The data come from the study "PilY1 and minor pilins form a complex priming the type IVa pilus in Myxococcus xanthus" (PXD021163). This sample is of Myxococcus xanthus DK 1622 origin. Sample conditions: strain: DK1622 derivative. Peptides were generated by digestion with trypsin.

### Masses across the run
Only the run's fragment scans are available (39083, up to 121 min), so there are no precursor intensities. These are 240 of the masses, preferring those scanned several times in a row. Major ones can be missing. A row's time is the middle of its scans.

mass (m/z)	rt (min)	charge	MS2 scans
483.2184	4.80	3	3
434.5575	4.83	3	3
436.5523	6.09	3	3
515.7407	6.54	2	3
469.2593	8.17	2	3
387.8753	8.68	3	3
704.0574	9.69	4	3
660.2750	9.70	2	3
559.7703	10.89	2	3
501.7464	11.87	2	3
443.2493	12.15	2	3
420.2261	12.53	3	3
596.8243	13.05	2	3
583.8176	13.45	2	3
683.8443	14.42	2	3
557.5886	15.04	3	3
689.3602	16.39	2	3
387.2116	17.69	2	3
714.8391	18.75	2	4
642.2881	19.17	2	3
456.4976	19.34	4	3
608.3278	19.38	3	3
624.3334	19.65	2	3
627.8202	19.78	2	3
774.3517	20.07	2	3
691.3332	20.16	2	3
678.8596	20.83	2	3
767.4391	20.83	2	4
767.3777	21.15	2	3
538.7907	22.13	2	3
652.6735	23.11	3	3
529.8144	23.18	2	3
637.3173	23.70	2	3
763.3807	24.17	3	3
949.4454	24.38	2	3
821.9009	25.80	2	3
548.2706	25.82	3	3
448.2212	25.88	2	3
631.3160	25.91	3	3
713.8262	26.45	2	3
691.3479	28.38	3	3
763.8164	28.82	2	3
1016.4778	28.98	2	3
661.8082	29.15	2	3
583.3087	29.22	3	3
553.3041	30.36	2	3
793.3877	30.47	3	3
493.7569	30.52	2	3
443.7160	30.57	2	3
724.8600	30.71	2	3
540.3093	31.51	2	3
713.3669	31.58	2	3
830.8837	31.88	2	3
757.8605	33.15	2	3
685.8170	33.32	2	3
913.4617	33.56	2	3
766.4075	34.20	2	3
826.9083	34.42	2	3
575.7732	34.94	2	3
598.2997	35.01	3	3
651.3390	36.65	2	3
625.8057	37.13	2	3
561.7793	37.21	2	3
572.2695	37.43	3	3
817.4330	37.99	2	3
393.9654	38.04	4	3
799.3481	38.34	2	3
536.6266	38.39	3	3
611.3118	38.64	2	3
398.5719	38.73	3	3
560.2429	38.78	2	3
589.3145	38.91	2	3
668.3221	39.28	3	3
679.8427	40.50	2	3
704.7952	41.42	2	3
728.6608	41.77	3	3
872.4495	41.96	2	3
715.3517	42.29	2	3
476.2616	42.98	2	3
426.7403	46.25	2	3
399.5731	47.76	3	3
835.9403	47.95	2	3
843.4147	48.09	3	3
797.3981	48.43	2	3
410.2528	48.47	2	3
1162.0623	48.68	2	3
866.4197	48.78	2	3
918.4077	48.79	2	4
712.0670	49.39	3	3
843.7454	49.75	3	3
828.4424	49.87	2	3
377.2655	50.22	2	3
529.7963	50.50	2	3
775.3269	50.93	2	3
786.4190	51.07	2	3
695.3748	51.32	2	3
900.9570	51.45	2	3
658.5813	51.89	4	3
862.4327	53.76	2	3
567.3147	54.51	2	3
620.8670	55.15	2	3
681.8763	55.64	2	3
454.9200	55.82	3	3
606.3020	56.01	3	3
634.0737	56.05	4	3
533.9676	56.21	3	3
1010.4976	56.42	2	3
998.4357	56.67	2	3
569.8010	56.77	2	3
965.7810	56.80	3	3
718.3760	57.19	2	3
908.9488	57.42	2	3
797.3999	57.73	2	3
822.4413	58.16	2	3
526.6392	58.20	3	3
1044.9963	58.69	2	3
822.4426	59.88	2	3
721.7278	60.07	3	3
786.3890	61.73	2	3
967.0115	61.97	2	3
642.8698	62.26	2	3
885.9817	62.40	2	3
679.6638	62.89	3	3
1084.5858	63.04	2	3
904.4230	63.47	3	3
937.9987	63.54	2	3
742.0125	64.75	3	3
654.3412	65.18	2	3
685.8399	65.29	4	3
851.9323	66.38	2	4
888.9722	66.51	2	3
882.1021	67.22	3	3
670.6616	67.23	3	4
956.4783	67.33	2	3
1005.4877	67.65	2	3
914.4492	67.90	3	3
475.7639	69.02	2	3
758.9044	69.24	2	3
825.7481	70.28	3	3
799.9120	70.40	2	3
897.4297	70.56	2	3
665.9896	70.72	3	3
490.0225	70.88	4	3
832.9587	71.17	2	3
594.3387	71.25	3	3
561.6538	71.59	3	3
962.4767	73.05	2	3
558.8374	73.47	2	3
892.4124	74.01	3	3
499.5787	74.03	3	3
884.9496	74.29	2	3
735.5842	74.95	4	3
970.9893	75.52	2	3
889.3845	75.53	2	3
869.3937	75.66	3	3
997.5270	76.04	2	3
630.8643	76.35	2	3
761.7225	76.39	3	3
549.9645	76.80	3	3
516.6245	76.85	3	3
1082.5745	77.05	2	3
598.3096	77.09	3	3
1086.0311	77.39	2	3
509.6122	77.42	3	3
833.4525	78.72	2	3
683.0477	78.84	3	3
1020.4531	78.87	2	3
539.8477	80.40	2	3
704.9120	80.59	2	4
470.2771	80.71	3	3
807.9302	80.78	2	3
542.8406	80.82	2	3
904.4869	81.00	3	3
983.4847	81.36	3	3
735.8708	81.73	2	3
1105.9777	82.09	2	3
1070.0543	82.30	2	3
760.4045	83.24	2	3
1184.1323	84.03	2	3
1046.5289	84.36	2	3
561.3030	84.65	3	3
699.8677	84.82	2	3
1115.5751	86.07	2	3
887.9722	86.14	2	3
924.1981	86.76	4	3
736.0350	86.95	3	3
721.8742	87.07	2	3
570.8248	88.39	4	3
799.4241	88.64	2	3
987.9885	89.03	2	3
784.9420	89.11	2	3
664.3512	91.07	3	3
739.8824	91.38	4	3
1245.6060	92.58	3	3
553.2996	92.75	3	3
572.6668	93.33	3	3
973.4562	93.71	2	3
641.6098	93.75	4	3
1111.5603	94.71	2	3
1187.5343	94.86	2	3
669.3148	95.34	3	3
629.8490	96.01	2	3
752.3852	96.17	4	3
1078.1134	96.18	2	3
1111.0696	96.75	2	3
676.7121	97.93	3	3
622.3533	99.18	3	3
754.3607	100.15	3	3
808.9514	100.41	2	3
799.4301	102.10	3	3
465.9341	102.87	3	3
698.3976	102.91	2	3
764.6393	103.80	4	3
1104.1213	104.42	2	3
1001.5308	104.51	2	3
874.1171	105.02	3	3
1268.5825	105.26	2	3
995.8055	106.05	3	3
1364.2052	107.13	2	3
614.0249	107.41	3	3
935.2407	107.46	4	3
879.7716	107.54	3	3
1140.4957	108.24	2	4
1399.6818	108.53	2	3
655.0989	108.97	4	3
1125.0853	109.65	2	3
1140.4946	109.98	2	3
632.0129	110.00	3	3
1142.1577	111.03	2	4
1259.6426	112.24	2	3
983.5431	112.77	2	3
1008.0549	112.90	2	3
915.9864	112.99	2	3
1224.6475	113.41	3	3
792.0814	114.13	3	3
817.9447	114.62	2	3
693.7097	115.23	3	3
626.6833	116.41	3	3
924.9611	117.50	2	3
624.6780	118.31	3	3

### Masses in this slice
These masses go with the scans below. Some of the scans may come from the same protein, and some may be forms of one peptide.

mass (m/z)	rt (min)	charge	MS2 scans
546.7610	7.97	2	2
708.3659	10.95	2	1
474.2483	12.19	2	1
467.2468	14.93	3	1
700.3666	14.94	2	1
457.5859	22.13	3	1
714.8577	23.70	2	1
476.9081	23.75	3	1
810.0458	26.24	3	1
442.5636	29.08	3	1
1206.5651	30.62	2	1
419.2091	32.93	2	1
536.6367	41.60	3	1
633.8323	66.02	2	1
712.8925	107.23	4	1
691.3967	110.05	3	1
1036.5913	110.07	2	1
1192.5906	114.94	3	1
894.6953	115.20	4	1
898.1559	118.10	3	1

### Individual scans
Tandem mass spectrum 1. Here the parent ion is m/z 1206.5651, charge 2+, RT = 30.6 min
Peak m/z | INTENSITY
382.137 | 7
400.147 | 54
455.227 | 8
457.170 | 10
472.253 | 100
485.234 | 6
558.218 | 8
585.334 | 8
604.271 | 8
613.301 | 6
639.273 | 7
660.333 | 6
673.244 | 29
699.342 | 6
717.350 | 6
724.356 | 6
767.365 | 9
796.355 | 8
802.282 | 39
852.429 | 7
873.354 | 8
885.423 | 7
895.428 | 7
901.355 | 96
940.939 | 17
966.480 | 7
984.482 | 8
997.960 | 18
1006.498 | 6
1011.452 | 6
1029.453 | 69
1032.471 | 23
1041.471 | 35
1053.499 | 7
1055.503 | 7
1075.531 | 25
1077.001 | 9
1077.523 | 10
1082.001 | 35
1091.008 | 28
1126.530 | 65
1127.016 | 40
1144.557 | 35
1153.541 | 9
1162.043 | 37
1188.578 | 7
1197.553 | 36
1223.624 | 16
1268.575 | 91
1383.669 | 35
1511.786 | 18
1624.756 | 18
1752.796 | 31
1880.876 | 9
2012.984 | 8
Annotation: 901.355 is b8+; 1268.575 is b12+; 1029.453 is b9+; 1126.530 is b23++; 400.147 is b3+; 802.282 is b7+; 1162.043 is b24++; 1197.553 is b11+; 1383.669 is y16+; 1144.557 is y13+; 1041.471 is b21++; 1082.001 is b22-H2O++; 1752.796 is b17+; 673.244 is b6+; 1091.008 is b22++; 1075.531 is y23++; 1032.471 is b21-H2O++; 1624.756 is b16+; 1511.786 is y17+; 997.960 is b20++; 940.939 is b18++; 457.170 is b4+; 1880.876 is b18+; 1153.541 is b24-NH3++; 558.218 is b5+; 2012.984 is y22+; 382.137 is b3-H2O+; 485.234 is int(PTSAQ); 660.333 is y8+; 1011.452 is b9-H2O+
ID: MMHGTDEVKPAAPTSAQQGGSVAAA - 0.99

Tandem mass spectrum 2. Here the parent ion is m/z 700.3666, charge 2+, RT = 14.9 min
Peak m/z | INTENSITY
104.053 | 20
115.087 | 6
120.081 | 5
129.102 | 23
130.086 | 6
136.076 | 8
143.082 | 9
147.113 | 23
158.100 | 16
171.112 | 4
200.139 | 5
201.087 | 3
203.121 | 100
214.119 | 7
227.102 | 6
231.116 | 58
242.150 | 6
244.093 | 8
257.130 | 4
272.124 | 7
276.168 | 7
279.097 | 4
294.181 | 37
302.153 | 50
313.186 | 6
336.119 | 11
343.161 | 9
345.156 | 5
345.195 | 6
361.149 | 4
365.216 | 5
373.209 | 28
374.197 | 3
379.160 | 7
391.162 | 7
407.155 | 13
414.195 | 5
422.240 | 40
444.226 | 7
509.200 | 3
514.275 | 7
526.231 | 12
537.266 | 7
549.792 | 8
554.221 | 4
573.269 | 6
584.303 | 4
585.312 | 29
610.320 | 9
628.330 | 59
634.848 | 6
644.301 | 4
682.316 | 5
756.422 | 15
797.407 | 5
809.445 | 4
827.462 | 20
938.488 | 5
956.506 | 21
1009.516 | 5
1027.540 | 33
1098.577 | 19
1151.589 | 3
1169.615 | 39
Annotation: 203.121 is a2+; 628.330 is y6+; 231.116 is b2+; 302.153 is b3+; 1169.615 is y12+; 585.312 is y12++; 373.209 is y3+; 147.113 is y1+; 129.102 is y1-H2O+; 956.506 is y9+; 827.462 is y8+; 104.053 is immonium M; 1098.577 is y11+; 756.422 is y7+; 143.082 is int(AA); 610.320 is y6-H2O+; 343.161 is int(AAAE); 549.792 is y11++; 214.119 is int(AAA); 444.226 is b5+; 272.124 is int(AAE); 130.086 is y1-NH3+; 115.087 is int(AA-CO); 573.269 is b6+; 313.186 is int(VAAA); 634.848 is y13++; 242.150 is int(VAA); 227.102 is int(PE); 200.139 is int(AK); 1009.516 is b11-H2O+; 938.488 is y9-H2O+; 644.301 is b7+; 809.445 is y8-H2O+; 171.112 is int(VA); 201.087 is int(AE)
ID: MVAAAEAKPGTPEK - 0.99

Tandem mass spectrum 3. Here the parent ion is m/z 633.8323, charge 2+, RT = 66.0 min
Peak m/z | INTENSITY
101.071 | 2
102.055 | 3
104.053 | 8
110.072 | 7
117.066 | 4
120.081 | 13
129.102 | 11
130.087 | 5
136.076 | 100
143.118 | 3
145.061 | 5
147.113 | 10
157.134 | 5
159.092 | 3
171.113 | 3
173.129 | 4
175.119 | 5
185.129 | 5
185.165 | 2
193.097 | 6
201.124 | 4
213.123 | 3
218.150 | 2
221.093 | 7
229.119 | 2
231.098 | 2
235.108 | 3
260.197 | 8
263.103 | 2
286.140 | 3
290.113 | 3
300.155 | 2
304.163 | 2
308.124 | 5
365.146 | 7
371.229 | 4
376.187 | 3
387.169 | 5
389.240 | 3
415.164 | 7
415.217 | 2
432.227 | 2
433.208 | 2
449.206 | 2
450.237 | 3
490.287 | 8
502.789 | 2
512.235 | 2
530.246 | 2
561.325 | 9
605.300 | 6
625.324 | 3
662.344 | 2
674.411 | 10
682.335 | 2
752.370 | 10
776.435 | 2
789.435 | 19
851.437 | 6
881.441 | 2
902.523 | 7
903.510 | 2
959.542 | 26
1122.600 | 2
Annotation: 136.076 is immonium Y; 959.542 is y9+; 789.435 is y7+; 129.102 is y1-H2O+; 147.113 is y1+; 674.411 is y6+; 561.325 is y5+; 260.197 is y2+; 490.287 is y4+; 365.146 is b4+; 221.093 is int(GY); 902.523 is y8+; 193.097 is int(GY-CO); 130.087 is y1-NH3+; 308.124 is b3+; 145.061 is b2+; 185.129 is int(LA); 157.134 is int(LA-CO); 371.229 is y3-H2O+; 201.124 is int(LD-CO); 117.066 is a2+; 286.140 is int(GLD); 290.113 is b3-H2O+; 389.240 is y3+; 102.055 is immonium E; 143.118 is int(GL-CO); 625.324 is precursor-NH3++; 171.113 is int(GL); 231.098 is int(TE); 1122.600 is y10+; 229.119 is int(LD); 300.155 is int(DLA); 415.217 is int(LATE); 449.206 is int(YGLD)
ID: SGYGLDLATELK - 0.99

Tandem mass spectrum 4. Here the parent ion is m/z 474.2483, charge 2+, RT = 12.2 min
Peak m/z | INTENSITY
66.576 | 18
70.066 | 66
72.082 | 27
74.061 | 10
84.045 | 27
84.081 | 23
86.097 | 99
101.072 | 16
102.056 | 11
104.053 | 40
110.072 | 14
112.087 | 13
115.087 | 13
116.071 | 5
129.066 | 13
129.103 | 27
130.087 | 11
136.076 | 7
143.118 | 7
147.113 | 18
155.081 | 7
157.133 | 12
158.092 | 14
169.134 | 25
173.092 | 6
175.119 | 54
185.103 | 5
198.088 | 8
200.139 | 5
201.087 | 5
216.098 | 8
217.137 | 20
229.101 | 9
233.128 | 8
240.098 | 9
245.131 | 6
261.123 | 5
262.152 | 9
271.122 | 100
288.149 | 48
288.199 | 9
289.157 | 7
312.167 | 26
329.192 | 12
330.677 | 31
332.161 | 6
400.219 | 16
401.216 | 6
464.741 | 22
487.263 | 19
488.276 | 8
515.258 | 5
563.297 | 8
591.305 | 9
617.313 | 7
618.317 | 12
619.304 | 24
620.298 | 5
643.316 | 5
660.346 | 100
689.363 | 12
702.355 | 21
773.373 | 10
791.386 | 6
Annotation: 271.122 is b2-NH3+; 660.346 is y6+; 70.066 is immonium P; 175.119 is y1+; 288.149 is b2+; 104.053 is immonium M; 330.677 is y6++; 312.167 is y3-NH3+; 619.304 is b5+; 400.219 is y7-NH3++; 158.092 is y1-NH3+; 112.087 is immonium R-NH3; 329.192 is y3+; 773.373 is b7+; 591.305 is a5+; 563.297 is y5+; 233.128 is int(PY-CO); 136.076 is immonium Y; 155.081 is int(PG); 332.161 is int(PYA); 643.316 is y6-NH3+; 261.123 is int(PY)
ID: MRPYAPGR - 0.95

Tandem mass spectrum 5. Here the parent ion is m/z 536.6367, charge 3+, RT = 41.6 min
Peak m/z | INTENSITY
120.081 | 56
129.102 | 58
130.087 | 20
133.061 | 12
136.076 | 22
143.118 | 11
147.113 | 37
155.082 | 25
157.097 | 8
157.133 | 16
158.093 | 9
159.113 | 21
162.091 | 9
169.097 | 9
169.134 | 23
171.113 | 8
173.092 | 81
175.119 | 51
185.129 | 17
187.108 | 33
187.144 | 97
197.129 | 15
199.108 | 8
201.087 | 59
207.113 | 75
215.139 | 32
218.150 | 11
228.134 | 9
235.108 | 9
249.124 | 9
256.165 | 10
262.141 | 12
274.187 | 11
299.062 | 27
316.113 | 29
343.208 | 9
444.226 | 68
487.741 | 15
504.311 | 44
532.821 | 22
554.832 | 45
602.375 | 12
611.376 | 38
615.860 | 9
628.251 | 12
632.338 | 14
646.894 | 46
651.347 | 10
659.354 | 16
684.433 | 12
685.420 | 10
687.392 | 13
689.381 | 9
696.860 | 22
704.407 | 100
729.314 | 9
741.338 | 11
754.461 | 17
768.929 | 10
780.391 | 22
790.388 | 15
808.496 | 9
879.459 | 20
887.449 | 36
Annotation: 704.407 is y14++; 173.092 is a2+; 201.087 is b2+; 175.119 is y1+; 646.894 is y13++; 554.832 is y11++; 504.311 is y10++; 611.376 is y12++; 316.113 is b3+; 754.461 is y8+; 602.375 is y12-H2O++; 274.187 is y2+; 256.165 is int(VVG); 768.929 is y15++; 158.093 is y1-NH3+; 228.134 is int(GAV)
ID: AEDALTPRPGAVVGVR - 0.99

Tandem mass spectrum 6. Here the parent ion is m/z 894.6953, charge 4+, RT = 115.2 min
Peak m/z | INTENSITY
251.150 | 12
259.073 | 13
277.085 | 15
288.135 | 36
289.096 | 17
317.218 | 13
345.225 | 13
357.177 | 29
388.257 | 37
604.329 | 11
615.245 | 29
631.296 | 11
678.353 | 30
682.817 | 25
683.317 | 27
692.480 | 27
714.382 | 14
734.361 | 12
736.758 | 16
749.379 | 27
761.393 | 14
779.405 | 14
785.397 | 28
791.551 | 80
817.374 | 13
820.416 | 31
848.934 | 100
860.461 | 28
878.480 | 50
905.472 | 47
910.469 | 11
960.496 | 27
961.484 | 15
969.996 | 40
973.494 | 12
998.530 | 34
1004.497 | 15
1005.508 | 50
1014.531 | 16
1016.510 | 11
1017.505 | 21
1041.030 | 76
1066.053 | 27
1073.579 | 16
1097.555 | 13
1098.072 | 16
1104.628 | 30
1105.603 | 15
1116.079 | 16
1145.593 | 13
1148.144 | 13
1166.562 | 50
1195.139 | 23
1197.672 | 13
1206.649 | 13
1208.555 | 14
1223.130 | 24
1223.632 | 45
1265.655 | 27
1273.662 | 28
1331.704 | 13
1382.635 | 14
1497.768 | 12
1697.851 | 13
Annotation: 848.934 is y17++; 1041.030 is y21++; 878.480 is b8+; 1005.508 is y20++; 1166.562 is b11+; 905.472 is y18++; 969.996 is y19++; 388.257 is y4+; 820.416 is y16++; 678.353 is b6+; 357.177 is int(DQL); 860.461 is b8-H2O+; 960.496 is y9+; 749.379 is y14++; 683.317 is b13-NH3++; 682.817 is b13-H2O++; 289.096 is int(C(cam)GA); 1073.579 is y10+; 1004.497 is b20++; 961.484 is y19-NH3++; 761.393 is b7-H2O+; 1382.635 is b13+; 779.405 is b7+; 317.218 is y3+; 1097.555 is y22++; 251.150 is b2+; 1497.768 is y14+; 604.329 is y6+
ID: LHADQLTVC(cam)GASELAAELGAATADHLEQVTDAGLK - 0.99

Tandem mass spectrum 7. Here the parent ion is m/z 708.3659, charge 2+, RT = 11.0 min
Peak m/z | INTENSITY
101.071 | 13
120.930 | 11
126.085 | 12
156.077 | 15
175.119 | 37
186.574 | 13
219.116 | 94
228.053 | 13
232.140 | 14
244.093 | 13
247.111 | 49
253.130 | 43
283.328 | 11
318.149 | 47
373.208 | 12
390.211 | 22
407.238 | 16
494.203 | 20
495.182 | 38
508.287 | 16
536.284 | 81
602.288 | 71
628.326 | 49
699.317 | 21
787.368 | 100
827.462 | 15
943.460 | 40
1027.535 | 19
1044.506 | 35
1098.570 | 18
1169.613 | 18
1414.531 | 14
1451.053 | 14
Against scan 2, the neutral mass is about 16.00 Da heavier. Recurring here: that scan's y3+, y6+, y8+, y11+ and y12+. Moved by the same mass: scan 2's b2+ to 247.111, b3+ to 318.149.
Annotation: 219.116 is a2+; 247.111 is b2+; 628.326 is y6+; 318.149 is b3+; 1027.535 is y10+; 1169.613 is y12+; 1098.570 is y11+; 827.462 is y8+; 373.208 is y3+
ID: M(ox)VAAAEAKPGTPEK - 0.90
Another precursor seems to contribute: QDQTGVGQPDASGR (2+), giving 175.119 is y1+; 232.140 is y2+; 244.093 is b2+; 390.211 is y4+; 602.288 is y6+; 787.368 is y8+; 943.460 is y10+; 1044.506 is y11+

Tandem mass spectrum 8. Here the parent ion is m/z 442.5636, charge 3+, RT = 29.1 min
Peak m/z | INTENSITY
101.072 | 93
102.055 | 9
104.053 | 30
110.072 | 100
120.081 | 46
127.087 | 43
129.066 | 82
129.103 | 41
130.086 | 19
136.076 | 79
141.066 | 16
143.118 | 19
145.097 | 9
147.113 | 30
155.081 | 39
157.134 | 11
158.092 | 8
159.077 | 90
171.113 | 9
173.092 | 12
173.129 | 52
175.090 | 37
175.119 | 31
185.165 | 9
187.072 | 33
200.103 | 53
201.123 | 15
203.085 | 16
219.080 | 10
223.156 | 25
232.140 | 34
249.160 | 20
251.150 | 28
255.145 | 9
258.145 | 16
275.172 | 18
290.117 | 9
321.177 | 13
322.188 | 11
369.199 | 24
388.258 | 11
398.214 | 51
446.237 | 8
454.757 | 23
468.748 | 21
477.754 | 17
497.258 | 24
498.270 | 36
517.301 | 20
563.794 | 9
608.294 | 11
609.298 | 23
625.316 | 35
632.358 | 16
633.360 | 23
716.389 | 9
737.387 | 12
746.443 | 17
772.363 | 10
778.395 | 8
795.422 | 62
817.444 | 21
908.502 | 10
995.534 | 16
Annotation: 110.072 is immonium H; 101.072 is a2+; 129.066 is b2+; 795.422 is y7+; 200.103 is b3+; 173.129 is int(SL-CO); 398.214 is y7++; 175.090 is int(AM-CO); 498.270 is y9++; 625.316 is y5+; 232.140 is y2+; 175.119 is y1+; 104.053 is immonium M; 497.258 is y4+; 369.199 is y3+; 454.757 is y8++; 143.118 is int(LG-CO); 258.145 is int(SLG); 203.085 is int(AM); 995.534 is y9+; 201.123 is int(SL); 608.294 is y5-NH3+; 908.502 is y8+; 219.080 is int(MS); 290.117 is int(AMS); 171.113 is int(LG); 563.794 is y10++; 158.092 is y1-NH3+; 778.395 is y7-NH3+
ID: GAAMSLGLQQHGR - 0.99

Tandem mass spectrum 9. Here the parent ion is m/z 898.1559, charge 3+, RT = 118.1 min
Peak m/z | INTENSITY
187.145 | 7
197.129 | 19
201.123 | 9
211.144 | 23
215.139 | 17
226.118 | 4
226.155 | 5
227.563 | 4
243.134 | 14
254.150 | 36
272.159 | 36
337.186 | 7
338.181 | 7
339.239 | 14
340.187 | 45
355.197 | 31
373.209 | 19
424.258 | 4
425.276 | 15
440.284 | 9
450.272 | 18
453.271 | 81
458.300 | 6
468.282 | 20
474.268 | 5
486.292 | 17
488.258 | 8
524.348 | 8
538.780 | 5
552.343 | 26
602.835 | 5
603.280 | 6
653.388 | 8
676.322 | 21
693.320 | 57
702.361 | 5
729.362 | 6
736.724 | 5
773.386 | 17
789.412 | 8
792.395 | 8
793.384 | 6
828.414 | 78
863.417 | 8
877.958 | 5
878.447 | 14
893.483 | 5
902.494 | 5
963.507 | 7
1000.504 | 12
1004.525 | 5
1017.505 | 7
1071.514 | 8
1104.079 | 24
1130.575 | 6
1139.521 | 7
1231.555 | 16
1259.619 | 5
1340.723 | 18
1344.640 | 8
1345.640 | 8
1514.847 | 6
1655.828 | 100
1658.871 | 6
Annotation: 1655.828 is y14+; 453.271 is int(PLEL); 828.414 is y14++; 693.320 is y5+; 340.187 is int(PLE); 272.159 is b3+; 254.150 is b3-H2O+; 552.343 is int(PLELV); 1104.079 is y19++; 211.144 is int(PL); 468.282 is b5-H2O+; 373.209 is int(GTLT); 197.129 is int(VP); 486.292 is b5+; 215.139 is int(TL); 1231.555 is y10+; 425.276 is int(LTPL); 243.134 is int(LE); 1000.504 is y8+; 1345.640 is y11+ isotope; 1344.640 is y11+; 1071.514 is y9+; 863.417 is y7+; 792.395 is y6+; 187.145 is int(TL-CO); 338.181 is y2+; 729.362 is y12++; 458.300 is a5+; 877.958 is y15++
ID: LGTLTPLELVPTLLC(cam)AHAVPEEYR - 0.95

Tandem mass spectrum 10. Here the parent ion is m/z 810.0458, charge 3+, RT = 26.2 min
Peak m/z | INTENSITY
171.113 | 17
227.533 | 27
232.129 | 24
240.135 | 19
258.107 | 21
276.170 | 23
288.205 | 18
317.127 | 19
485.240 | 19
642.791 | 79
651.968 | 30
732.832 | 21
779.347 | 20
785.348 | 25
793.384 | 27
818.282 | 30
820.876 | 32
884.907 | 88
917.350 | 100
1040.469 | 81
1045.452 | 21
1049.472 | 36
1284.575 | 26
Annotation: 917.350 is b8+; 884.907 is b17++; 1040.469 is b21-H2O++; 642.791 is b12++; 1049.472 is b21++; 820.876 is b16++; 818.282 is b7+; 1284.575 is b12+; 232.129 is y3+; 732.832 is b14-H2O++; 1045.452 is b9+; 240.135 is int(PAA); 485.240 is int(PTSAQ); 171.113 is int(VA)
ID: M(ox)MHGTDEVKPAAPTSAQQGGSVAAA - 0.45 or MM(ox)HGTDEVKPAAPTSAQQGGSVAAA - 0.40

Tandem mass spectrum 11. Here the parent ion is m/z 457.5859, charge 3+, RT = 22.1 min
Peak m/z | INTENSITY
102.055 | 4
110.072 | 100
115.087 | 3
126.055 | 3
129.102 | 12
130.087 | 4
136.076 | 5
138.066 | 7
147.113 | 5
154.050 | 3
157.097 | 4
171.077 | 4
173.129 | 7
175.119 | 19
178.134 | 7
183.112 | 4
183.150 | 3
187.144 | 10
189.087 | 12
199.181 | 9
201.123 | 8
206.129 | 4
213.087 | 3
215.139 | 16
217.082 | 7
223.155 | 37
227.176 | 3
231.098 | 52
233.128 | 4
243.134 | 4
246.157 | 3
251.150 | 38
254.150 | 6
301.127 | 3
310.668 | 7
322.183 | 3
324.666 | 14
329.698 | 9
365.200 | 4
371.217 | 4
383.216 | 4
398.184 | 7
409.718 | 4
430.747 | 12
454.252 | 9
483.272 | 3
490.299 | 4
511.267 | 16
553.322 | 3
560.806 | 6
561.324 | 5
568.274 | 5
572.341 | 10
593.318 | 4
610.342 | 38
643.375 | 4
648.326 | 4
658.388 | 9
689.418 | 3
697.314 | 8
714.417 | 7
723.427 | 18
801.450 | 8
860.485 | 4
Annotation: 110.072 is immonium H; 251.150 is b2+; 610.342 is y6+; 223.155 is a2+; 175.119 is y1+; 723.427 is y7+; 511.267 is b4+; 324.666 is b5++; 430.747 is y8++; 129.102 is int(GV-CO); 454.252 is y4+; 398.184 is int(PYH); 560.806 is y10++; 136.076 is immonium Y; 409.718 is b7++; 860.485 is y8+; 383.216 is y3+; 648.326 is b5+; 157.097 is int(GV); 593.318 is y6-NH3+; 553.322 is y5+; 301.127 is int(YH); 483.272 is a4+; 246.157 is y2+
ID: HLPYHLGVAHAR - 0.99

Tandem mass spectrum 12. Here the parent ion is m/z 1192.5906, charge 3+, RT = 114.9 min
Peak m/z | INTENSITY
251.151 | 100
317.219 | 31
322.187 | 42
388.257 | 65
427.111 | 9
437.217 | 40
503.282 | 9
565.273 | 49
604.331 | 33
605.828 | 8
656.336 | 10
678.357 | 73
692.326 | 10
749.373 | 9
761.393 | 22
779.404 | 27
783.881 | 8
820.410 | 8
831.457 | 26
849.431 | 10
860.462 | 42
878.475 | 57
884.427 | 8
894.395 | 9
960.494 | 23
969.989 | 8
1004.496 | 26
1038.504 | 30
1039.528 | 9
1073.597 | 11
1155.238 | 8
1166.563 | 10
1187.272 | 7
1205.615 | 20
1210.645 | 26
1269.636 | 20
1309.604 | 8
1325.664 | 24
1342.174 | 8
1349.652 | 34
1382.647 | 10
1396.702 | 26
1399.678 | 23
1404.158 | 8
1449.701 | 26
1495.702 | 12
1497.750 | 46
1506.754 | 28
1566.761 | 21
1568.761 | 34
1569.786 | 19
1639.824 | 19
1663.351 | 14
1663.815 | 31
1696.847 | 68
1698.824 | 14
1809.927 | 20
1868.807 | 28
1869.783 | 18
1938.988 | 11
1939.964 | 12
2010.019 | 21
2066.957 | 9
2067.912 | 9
The same neutral mass as scan 6, in a different charge state and at about the same time. Shared peaks include scan 6's y4+, y6+, y9+, y10+, y14+, y14++, y16++ and y19++.
Annotation: 251.151 is b2+; 678.357 is b6+; 1696.847 is y17+; 388.257 is y4+; 878.475 is b8+; 565.273 is b5+; 1497.750 is y14+; 860.462 is b8-H2O+; 322.187 is b3+; 437.217 is b4+; 1349.652 is y27++; 604.331 is y6+; 317.219 is y3+; 1038.504 is b9+; 779.404 is b7+; 1396.702 is y13+; 831.457 is y8+; 1449.701 is y29++; 1210.645 is y11+; 1004.496 is b20++; 1325.664 is y12+; 960.494 is y9+; 761.393 is b7-H2O+; 2010.019 is y20+; 1566.761 is b15+; 1809.927 is y18+; 1205.615 is y24++; 1269.636 is y26++; 1639.824 is y16+; 1495.702 is b14+; 1938.988 is y19+; 1073.597 is y10+; 1166.563 is b11+; 1382.647 is b13+; 503.282 is y5+; 749.373 is y14++; 969.989 is y19++; 820.410 is y16++; 605.828 is y11++; 783.881 is b15++
ID: LHADQLTVC(cam)GASELAAELGAATADHLEQVTDAGLK - 0.99

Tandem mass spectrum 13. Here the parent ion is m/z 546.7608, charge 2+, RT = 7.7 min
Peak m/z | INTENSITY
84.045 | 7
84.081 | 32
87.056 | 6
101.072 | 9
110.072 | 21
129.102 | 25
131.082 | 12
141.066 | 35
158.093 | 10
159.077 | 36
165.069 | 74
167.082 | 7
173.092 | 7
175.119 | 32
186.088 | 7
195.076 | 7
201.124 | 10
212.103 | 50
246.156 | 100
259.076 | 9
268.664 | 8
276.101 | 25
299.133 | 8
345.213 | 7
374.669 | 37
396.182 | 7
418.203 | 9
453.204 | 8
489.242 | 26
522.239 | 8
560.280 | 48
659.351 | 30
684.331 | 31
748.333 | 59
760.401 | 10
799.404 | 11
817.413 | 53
Annotation: 246.156 is y2+; 817.413 is y9+; 212.103 is b2-CH4SO+; 560.280 is y6+; 159.077 is int(GT); 141.066 is int(GT-H2O); 175.119 is y1+; 659.351 is y7+; 489.242 is y5+; 276.101 is b2+; 131.082 is int(GT-CO); 799.404 is y9-H2O+; 760.401 is y8+; 158.093 is y1-NH3+; 201.124 is int(TV); 101.072 is immonium Q; 259.076 is b2-NH3+; 418.203 is y4+; 84.045 is immonium Q-NH3; 186.088 is int(QG)
ID: M(ox)QGTVAAGDAR - 0.99

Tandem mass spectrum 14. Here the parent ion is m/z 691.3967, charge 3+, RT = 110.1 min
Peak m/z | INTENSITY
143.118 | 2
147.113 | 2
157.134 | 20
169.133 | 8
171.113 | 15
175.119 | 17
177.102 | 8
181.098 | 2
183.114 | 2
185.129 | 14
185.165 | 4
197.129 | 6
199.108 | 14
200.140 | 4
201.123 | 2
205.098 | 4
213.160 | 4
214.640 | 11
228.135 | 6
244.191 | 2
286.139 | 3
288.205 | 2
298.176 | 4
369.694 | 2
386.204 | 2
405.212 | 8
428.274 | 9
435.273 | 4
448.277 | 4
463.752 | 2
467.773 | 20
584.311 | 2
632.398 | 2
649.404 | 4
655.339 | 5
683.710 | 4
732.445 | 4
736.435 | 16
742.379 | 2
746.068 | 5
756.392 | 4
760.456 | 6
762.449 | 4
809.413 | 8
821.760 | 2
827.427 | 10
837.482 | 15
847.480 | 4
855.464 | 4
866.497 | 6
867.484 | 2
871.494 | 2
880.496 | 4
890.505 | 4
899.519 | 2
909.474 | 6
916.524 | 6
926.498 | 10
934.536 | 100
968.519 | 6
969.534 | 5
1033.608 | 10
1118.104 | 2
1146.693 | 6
Annotation: 934.536 is y8+; 467.773 is y8++; 157.134 is a2+; 175.119 is y1+; 736.435 is y6+; 837.482 is y7+; 171.113 is int(AV); 185.129 is b2+; 199.108 is int(PT); 827.427 is b9+; 926.498 is b10+; 1033.608 is y9+; 169.133 is int(VP-CO); 809.413 is b9-H2O+; 1146.693 is y10+; 916.524 is y8-H2O+; 197.129 is int(VP); 909.474 is b10-NH3+; 655.339 is b7+; 756.392 is b8+; 649.404 is y5+; 213.160 is int(VL); 298.176 is int(VPT); 435.273 is y3+; 185.165 is int(VL-CO); 286.139 is int(PTS); 201.123 is int(VT); 386.204 is int(ANVT); 181.098 is int(PT-H2O); 183.114 is int(VT-H2O); 288.205 is y2+; 143.118 is int(AV-CO)
ID: ALADANVTAVLVPTSTLFLR - 0.99

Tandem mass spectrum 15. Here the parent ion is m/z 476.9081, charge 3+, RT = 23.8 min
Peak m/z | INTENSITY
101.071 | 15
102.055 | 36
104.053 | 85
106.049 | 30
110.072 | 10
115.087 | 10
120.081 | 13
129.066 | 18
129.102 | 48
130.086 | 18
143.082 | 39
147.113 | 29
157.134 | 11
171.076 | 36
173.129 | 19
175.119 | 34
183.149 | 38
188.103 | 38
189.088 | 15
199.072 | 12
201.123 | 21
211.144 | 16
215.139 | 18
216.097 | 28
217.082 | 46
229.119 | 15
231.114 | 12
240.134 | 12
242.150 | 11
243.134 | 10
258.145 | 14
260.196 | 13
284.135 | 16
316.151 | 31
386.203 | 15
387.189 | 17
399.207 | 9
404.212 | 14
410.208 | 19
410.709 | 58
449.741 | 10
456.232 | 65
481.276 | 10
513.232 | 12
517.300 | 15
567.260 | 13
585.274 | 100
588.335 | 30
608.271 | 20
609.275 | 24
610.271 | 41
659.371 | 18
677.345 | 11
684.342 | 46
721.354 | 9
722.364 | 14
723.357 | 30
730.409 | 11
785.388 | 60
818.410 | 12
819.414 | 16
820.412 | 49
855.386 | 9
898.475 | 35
Annotation: 585.274 is y5+; 456.232 is y4+; 785.388 is y7+; 684.342 is y6+; 188.103 is a2+; 102.055 is immonium E; 898.475 is y8+; 175.119 is y1+; 316.151 is int(SEV); 216.097 is b2+; 387.189 is int(TVEG); 284.135 is y5-H2O++; 567.260 is y5-H2O+; 199.072 is b2-NH3+; 513.232 is b5-H2O+; 449.741 is y8++; 110.072 is immonium H; 399.207 is y3+
ID: NTSEVLTVEGSHR - 0.99
Another precursor seems to contribute: EKQLAEAAAIQEK (3+), giving 147.113 is y1+; 258.145 is b2+; 386.203 is b3+; 404.212 is y3+; 517.300 is y4+; 588.335 is y5+; 659.371 is y6+; 730.409 is y7+

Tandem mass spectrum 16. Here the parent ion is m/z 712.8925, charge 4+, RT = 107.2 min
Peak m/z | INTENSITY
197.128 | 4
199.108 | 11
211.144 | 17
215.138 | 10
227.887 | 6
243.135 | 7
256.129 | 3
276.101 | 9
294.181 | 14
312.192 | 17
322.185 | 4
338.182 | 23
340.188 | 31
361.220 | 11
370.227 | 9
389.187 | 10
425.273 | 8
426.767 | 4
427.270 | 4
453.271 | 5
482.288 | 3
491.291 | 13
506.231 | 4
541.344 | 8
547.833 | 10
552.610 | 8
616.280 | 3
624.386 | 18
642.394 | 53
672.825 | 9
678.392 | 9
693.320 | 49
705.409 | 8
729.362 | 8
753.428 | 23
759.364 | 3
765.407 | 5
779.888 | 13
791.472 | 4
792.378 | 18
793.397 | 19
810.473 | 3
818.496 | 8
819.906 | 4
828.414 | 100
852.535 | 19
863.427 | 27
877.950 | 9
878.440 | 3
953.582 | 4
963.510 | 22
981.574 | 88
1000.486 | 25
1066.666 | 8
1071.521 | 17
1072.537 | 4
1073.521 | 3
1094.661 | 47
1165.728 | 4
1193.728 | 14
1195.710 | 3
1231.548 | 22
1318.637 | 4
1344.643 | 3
Compared with scan 9, the neutral mass is about 156.10 Da heavier. Shared peaks include that scan's y7+, y8+, y9+, y10+, y11+, y12++, y14++ and y15++. Moved by the same mass: that scan's b5+ to 642.394 (b6+ here).
Annotation: 828.414 is y14++; 981.574 is b9+; 642.394 is b6+; 693.320 is y5+; 1094.661 is b10+; 340.188 is int(PLE); 863.427 is y7+; 1000.486 is y8+; 338.182 is y2+; 1231.548 is y10+; 852.535 is b8+; 624.386 is b6-H2O+; 1071.521 is y9+; 211.144 is int(PL); 312.192 is int(LTP); 294.181 is int(LTP-H2O); 1193.728 is b11+; 779.888 is y13++; 491.291 is b9++; 361.220 is b7-H2O++; 199.108 is int(TP); 547.833 is b10++; 215.138 is int(TL); 877.950 is y15++; 370.227 is b7++; 672.825 is y11++; 541.344 is b5+; 729.362 is y12++; 1066.666 is a10+; 552.610 is y14+++; 425.273 is int(LTPL); 243.135 is int(LE); 453.271 is int(PLEL); 953.582 is a9+; 427.270 is b8++ isotope; 1165.728 is a11+; 426.767 is b8++; 197.128 is int(VP); 819.906 is y14-NH3++; 482.288 is b9-H2O++; 1344.643 is y11+; 616.280 is y10++
ID: RLGTLTPLELVPTLLC(cam)AHAVPEEYR - 0.99

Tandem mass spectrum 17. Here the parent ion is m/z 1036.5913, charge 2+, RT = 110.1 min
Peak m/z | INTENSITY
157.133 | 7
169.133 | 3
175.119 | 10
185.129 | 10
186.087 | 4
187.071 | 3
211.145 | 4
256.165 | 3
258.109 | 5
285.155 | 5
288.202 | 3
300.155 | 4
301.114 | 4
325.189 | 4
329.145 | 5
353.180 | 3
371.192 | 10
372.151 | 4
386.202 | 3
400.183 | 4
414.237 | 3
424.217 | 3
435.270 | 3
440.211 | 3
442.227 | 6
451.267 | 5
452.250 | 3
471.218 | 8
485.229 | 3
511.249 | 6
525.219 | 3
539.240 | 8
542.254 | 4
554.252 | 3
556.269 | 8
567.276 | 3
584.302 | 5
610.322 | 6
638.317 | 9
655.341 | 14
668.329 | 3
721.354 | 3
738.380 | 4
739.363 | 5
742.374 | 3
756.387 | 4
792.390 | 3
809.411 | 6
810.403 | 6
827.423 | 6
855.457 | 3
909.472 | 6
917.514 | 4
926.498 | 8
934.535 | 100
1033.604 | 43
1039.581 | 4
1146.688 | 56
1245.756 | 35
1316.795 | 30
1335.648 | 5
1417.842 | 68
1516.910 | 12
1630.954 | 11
The same neutral mass as scan 14, in a different charge state and at about the same time. Shared peaks include that scan's b9+, b10+, y1+, y2+, y3+, y8+, y9+ and y10+.
Annotation: 934.535 is y8+; 1417.842 is y13+; 1146.688 is y10+; 1033.604 is y9+; 1245.756 is y11+; 1316.795 is y12+; 655.341 is b7+; 1516.910 is y14+; 1630.954 is y15+; 185.129 is b2+; 371.192 is b4+; 175.119 is y1+; 638.317 is b7-NH3+; 556.269 is b6+; 539.240 is b6-NH3+; 926.498 is b10+; 157.133 is a2+; 809.411 is b9-H2O+; 810.403 is b9-NH3+; 827.423 is b9+; 909.472 is b10-NH3+; 442.227 is b5+; 739.363 is b8-NH3+; 285.155 is int(ANV); 258.109 is int(ADA); 301.114 is int(DAN); 372.151 is int(ADAN); 186.087 is int(AN); 917.514 is y8-NH3+; 738.380 is b8-H2O+; 400.183 is int(DANV); 756.387 is b8+; 300.155 is int(LAD); 1039.581 is b11+; 353.180 is b4-H2O+; 414.237 is a5+; 187.071 is int(AD); 256.165 is b3+; 288.202 is y2+; 386.202 is int(ANVT); 435.270 is y3+; 424.217 is b5-H2O+
ID: ALADANVTAVLVPTSTLFLR - 0.99

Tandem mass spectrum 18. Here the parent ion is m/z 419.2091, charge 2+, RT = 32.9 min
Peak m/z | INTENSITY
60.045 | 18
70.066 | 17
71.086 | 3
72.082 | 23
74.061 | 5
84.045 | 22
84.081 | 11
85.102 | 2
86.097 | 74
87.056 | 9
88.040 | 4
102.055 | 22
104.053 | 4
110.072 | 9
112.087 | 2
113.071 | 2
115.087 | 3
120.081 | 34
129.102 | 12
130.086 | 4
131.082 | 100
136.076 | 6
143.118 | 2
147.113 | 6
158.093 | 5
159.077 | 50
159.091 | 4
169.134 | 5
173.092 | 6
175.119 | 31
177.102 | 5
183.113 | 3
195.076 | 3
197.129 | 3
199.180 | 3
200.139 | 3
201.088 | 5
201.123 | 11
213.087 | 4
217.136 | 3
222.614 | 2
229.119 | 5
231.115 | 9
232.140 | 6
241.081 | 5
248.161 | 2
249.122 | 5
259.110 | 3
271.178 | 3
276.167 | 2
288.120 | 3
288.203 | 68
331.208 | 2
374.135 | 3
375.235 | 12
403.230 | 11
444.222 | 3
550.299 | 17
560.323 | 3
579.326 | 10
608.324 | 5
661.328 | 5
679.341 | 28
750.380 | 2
Annotation: 131.082 is a2+; 86.097 is immonium L/I; 288.203 is y2+; 159.077 is b2+; 120.081 is immonium F; 175.119 is y1+; 679.341 is y5+; 84.045 is immonium E-H2O; 102.055 is immonium E; 60.045 is a1+; 550.299 is y4+; 403.230 is y3+; 201.123 is int(DL-CO); 173.092 is int(AE-CO); 661.328 is y5-H2O+; 201.088 is int(AE); 158.093 is y1-NH3+; 229.119 is int(DL); 88.040 is immonium D; 271.178 is y2-NH3+; 288.120 is b3+; 750.380 is y6+; 112.087 is immonium R-NH3
ID: SAEFDLR - 0.99

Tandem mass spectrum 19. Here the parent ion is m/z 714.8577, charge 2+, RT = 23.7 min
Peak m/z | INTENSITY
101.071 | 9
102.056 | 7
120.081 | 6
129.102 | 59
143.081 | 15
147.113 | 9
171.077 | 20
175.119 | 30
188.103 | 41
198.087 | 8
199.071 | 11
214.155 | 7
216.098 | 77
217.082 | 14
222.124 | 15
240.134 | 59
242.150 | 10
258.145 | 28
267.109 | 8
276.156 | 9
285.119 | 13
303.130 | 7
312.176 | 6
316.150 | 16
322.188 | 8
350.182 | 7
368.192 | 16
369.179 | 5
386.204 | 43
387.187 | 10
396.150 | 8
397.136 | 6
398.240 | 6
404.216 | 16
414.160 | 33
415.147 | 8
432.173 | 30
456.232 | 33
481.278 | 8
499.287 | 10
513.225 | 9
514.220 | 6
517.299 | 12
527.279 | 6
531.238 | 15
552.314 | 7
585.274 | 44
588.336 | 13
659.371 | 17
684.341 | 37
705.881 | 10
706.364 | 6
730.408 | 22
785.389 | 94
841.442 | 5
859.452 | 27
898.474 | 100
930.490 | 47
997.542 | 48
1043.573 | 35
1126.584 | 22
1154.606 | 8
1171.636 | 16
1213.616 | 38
Same neutral mass as scan 15, at another charge and at about the same time. Shared peaks include scan 15's b2+, y1+, y4+, y5+, y6+, y7+ and y8+.
Annotation: 898.474 is y8+; 785.389 is y7+; 216.098 is b2+; 997.542 is y9+; 585.274 is y5+; 188.103 is a2+; 1213.616 is y11+; 684.341 is y6+; 456.232 is y4+; 414.160 is b4-H2O+; 432.173 is b4+; 175.119 is y1+; 1126.584 is y10+; 316.150 is int(SEV); 531.238 is b5+; 217.082 is int(SE); 285.119 is b3-H2O+; 199.071 is b2-NH3+; 387.187 is int(TVEG); 513.225 is b5-H2O+; 198.087 is b2-H2O+; 415.147 is b4-NH3+; 303.130 is b3+; 102.056 is immonium E; 312.176 is y2+
ID: NTSEVLTVEGSHR - 0.99
Another precursor seems to contribute: EKQLAEAAAIQEK (2+), giving 147.113 is y1+; 258.145 is b2+; 276.156 is y2+; 386.204 is b3+; 404.216 is y3+; 499.287 is b4+; 517.299 is y4+; 588.336 is y5+; 659.371 is y6+; 730.408 is y7+; 841.442 is b8+; 859.452 is y8+; 930.490 is y9+; 1043.573 is y10+; 1171.636 is y11+

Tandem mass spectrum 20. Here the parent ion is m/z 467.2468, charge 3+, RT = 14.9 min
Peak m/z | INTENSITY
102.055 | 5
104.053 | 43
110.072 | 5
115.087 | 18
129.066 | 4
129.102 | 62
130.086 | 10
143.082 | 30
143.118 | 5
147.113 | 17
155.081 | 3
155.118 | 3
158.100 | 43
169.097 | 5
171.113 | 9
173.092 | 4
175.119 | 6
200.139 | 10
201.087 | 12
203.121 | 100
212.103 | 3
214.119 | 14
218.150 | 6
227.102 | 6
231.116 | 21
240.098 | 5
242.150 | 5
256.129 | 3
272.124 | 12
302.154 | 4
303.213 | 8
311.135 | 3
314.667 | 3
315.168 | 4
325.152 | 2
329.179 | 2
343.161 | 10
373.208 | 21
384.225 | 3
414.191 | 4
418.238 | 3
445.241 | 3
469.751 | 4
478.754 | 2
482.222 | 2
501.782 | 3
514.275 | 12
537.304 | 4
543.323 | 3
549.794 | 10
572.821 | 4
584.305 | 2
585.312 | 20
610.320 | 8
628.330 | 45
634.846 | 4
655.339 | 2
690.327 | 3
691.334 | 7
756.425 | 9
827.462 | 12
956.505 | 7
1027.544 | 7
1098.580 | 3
The same neutral mass as scan 2, at another charge and at about the same time. Shared peaks include scan 2's y6+, y7+, y8+, y9+, y11+, y11++, y12++ and y13++.
Annotation: 203.121 is a2+; 129.102 is y1-H2O+; 628.330 is y6+; 104.053 is immonium M; 143.082 is int(AA); 373.208 is y3+; 231.116 is b2+; 585.312 is y12++; 115.087 is int(AA-CO); 147.113 is y1+; 214.119 is int(AAA); 827.462 is y8+; 201.087 is int(AE); 272.124 is int(AAE); 130.086 is y1-NH3+; 200.139 is int(AK); 343.161 is int(AAAE); 549.794 is y11++; 171.113 is int(VA); 756.425 is y7+; 610.320 is y6-H2O+; 956.505 is y9+; 227.102 is int(PE); 242.150 is int(VAA); 143.118 is int(VA-CO); 102.055 is immonium E; 634.846 is y13++; 173.092 is int(AE-CO); 302.154 is b3+; 469.751 is y9-H2O++; 314.667 is y6++; 256.129 is int(PGT); 384.225 is int(KPGT); 1098.580 is y11+; 155.081 is int(PG); 478.754 is y9++; 482.222 is int(PGTPE); 329.179 is int(EAK)
ID: MVAAAEAKPGTPEK - 0.99

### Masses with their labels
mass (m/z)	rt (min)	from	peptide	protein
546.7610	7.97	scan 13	M(ox)QGTVAAGDAR	Proton/peptide symporter family protein (Q1D947)
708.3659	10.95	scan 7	M(ox)VAAAEAKPGTPEK	Proton/peptide symporter family protein (Q1D947)
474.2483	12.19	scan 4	MRPYAPGR	hutI
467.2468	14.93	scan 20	MVAAAEAKPGTPEK	Proton/peptide symporter family protein (Q1D947)
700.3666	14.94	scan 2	MVAAAEAKPGTPEK	Proton/peptide symporter family protein (Q1D947)
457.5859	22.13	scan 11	HLPYHLGVAHAR	hutI
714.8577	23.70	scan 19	NTSEVLTVEGSHR	hutI
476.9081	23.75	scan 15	NTSEVLTVEGSHR	hutI
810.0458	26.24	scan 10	M(ox)MHGTDEVKPAAPTSAQQGGSVAAA (site uncertain)	Proton/peptide symporter family protein (Q1D947)
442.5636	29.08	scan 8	GAAMSLGLQQHGR	hutI
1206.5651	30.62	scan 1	MMHGTDEVKPAAPTSAQQGGSVAAA	Proton/peptide symporter family protein (Q1D947)
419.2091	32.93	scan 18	SAEFDLR	hutI
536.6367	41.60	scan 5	AEDALTPRPGAVVGVR	hutI
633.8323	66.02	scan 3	SGYGLDLATELK	hutI
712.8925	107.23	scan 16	RLGTLTPLELVPTLLC(cam)AHAVPEEYR	hutI
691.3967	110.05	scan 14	ALADANVTAVLVPTSTLFLR	hutI
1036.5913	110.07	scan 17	ALADANVTAVLVPTSTLFLR	hutI
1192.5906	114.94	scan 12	LHADQLTVC(cam)GASELAAELGAATADHLEQVTDAGLK	hutI
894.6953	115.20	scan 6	LHADQLTVC(cam)GASELAAELGAATADHLEQVTDAGLK	hutI
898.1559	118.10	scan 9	LGTLTPLELVPTLLC(cam)AHAVPEEYR	hutI

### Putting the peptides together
- Scans 1, 2, 7, 10, 13 and 20: 3 peptides of Proton/peptide symporter family protein (MXAN_2607, Q1D947). These scans cover residues 1-11, 212-225 and 438-462 of its 462 residues.
- Scans 3, 4, 5, 6, 8, 9, 11, 12, 14, 15, 16, 17, 18 and 19: 11 peptides of Imidazolonepropionase (hutI, Q1D4A5). These scans cover residues 10-22, 25-40, 90-96, 150-161, 168-192, 249-311, 361-373 and 392-403 of its 421 residues.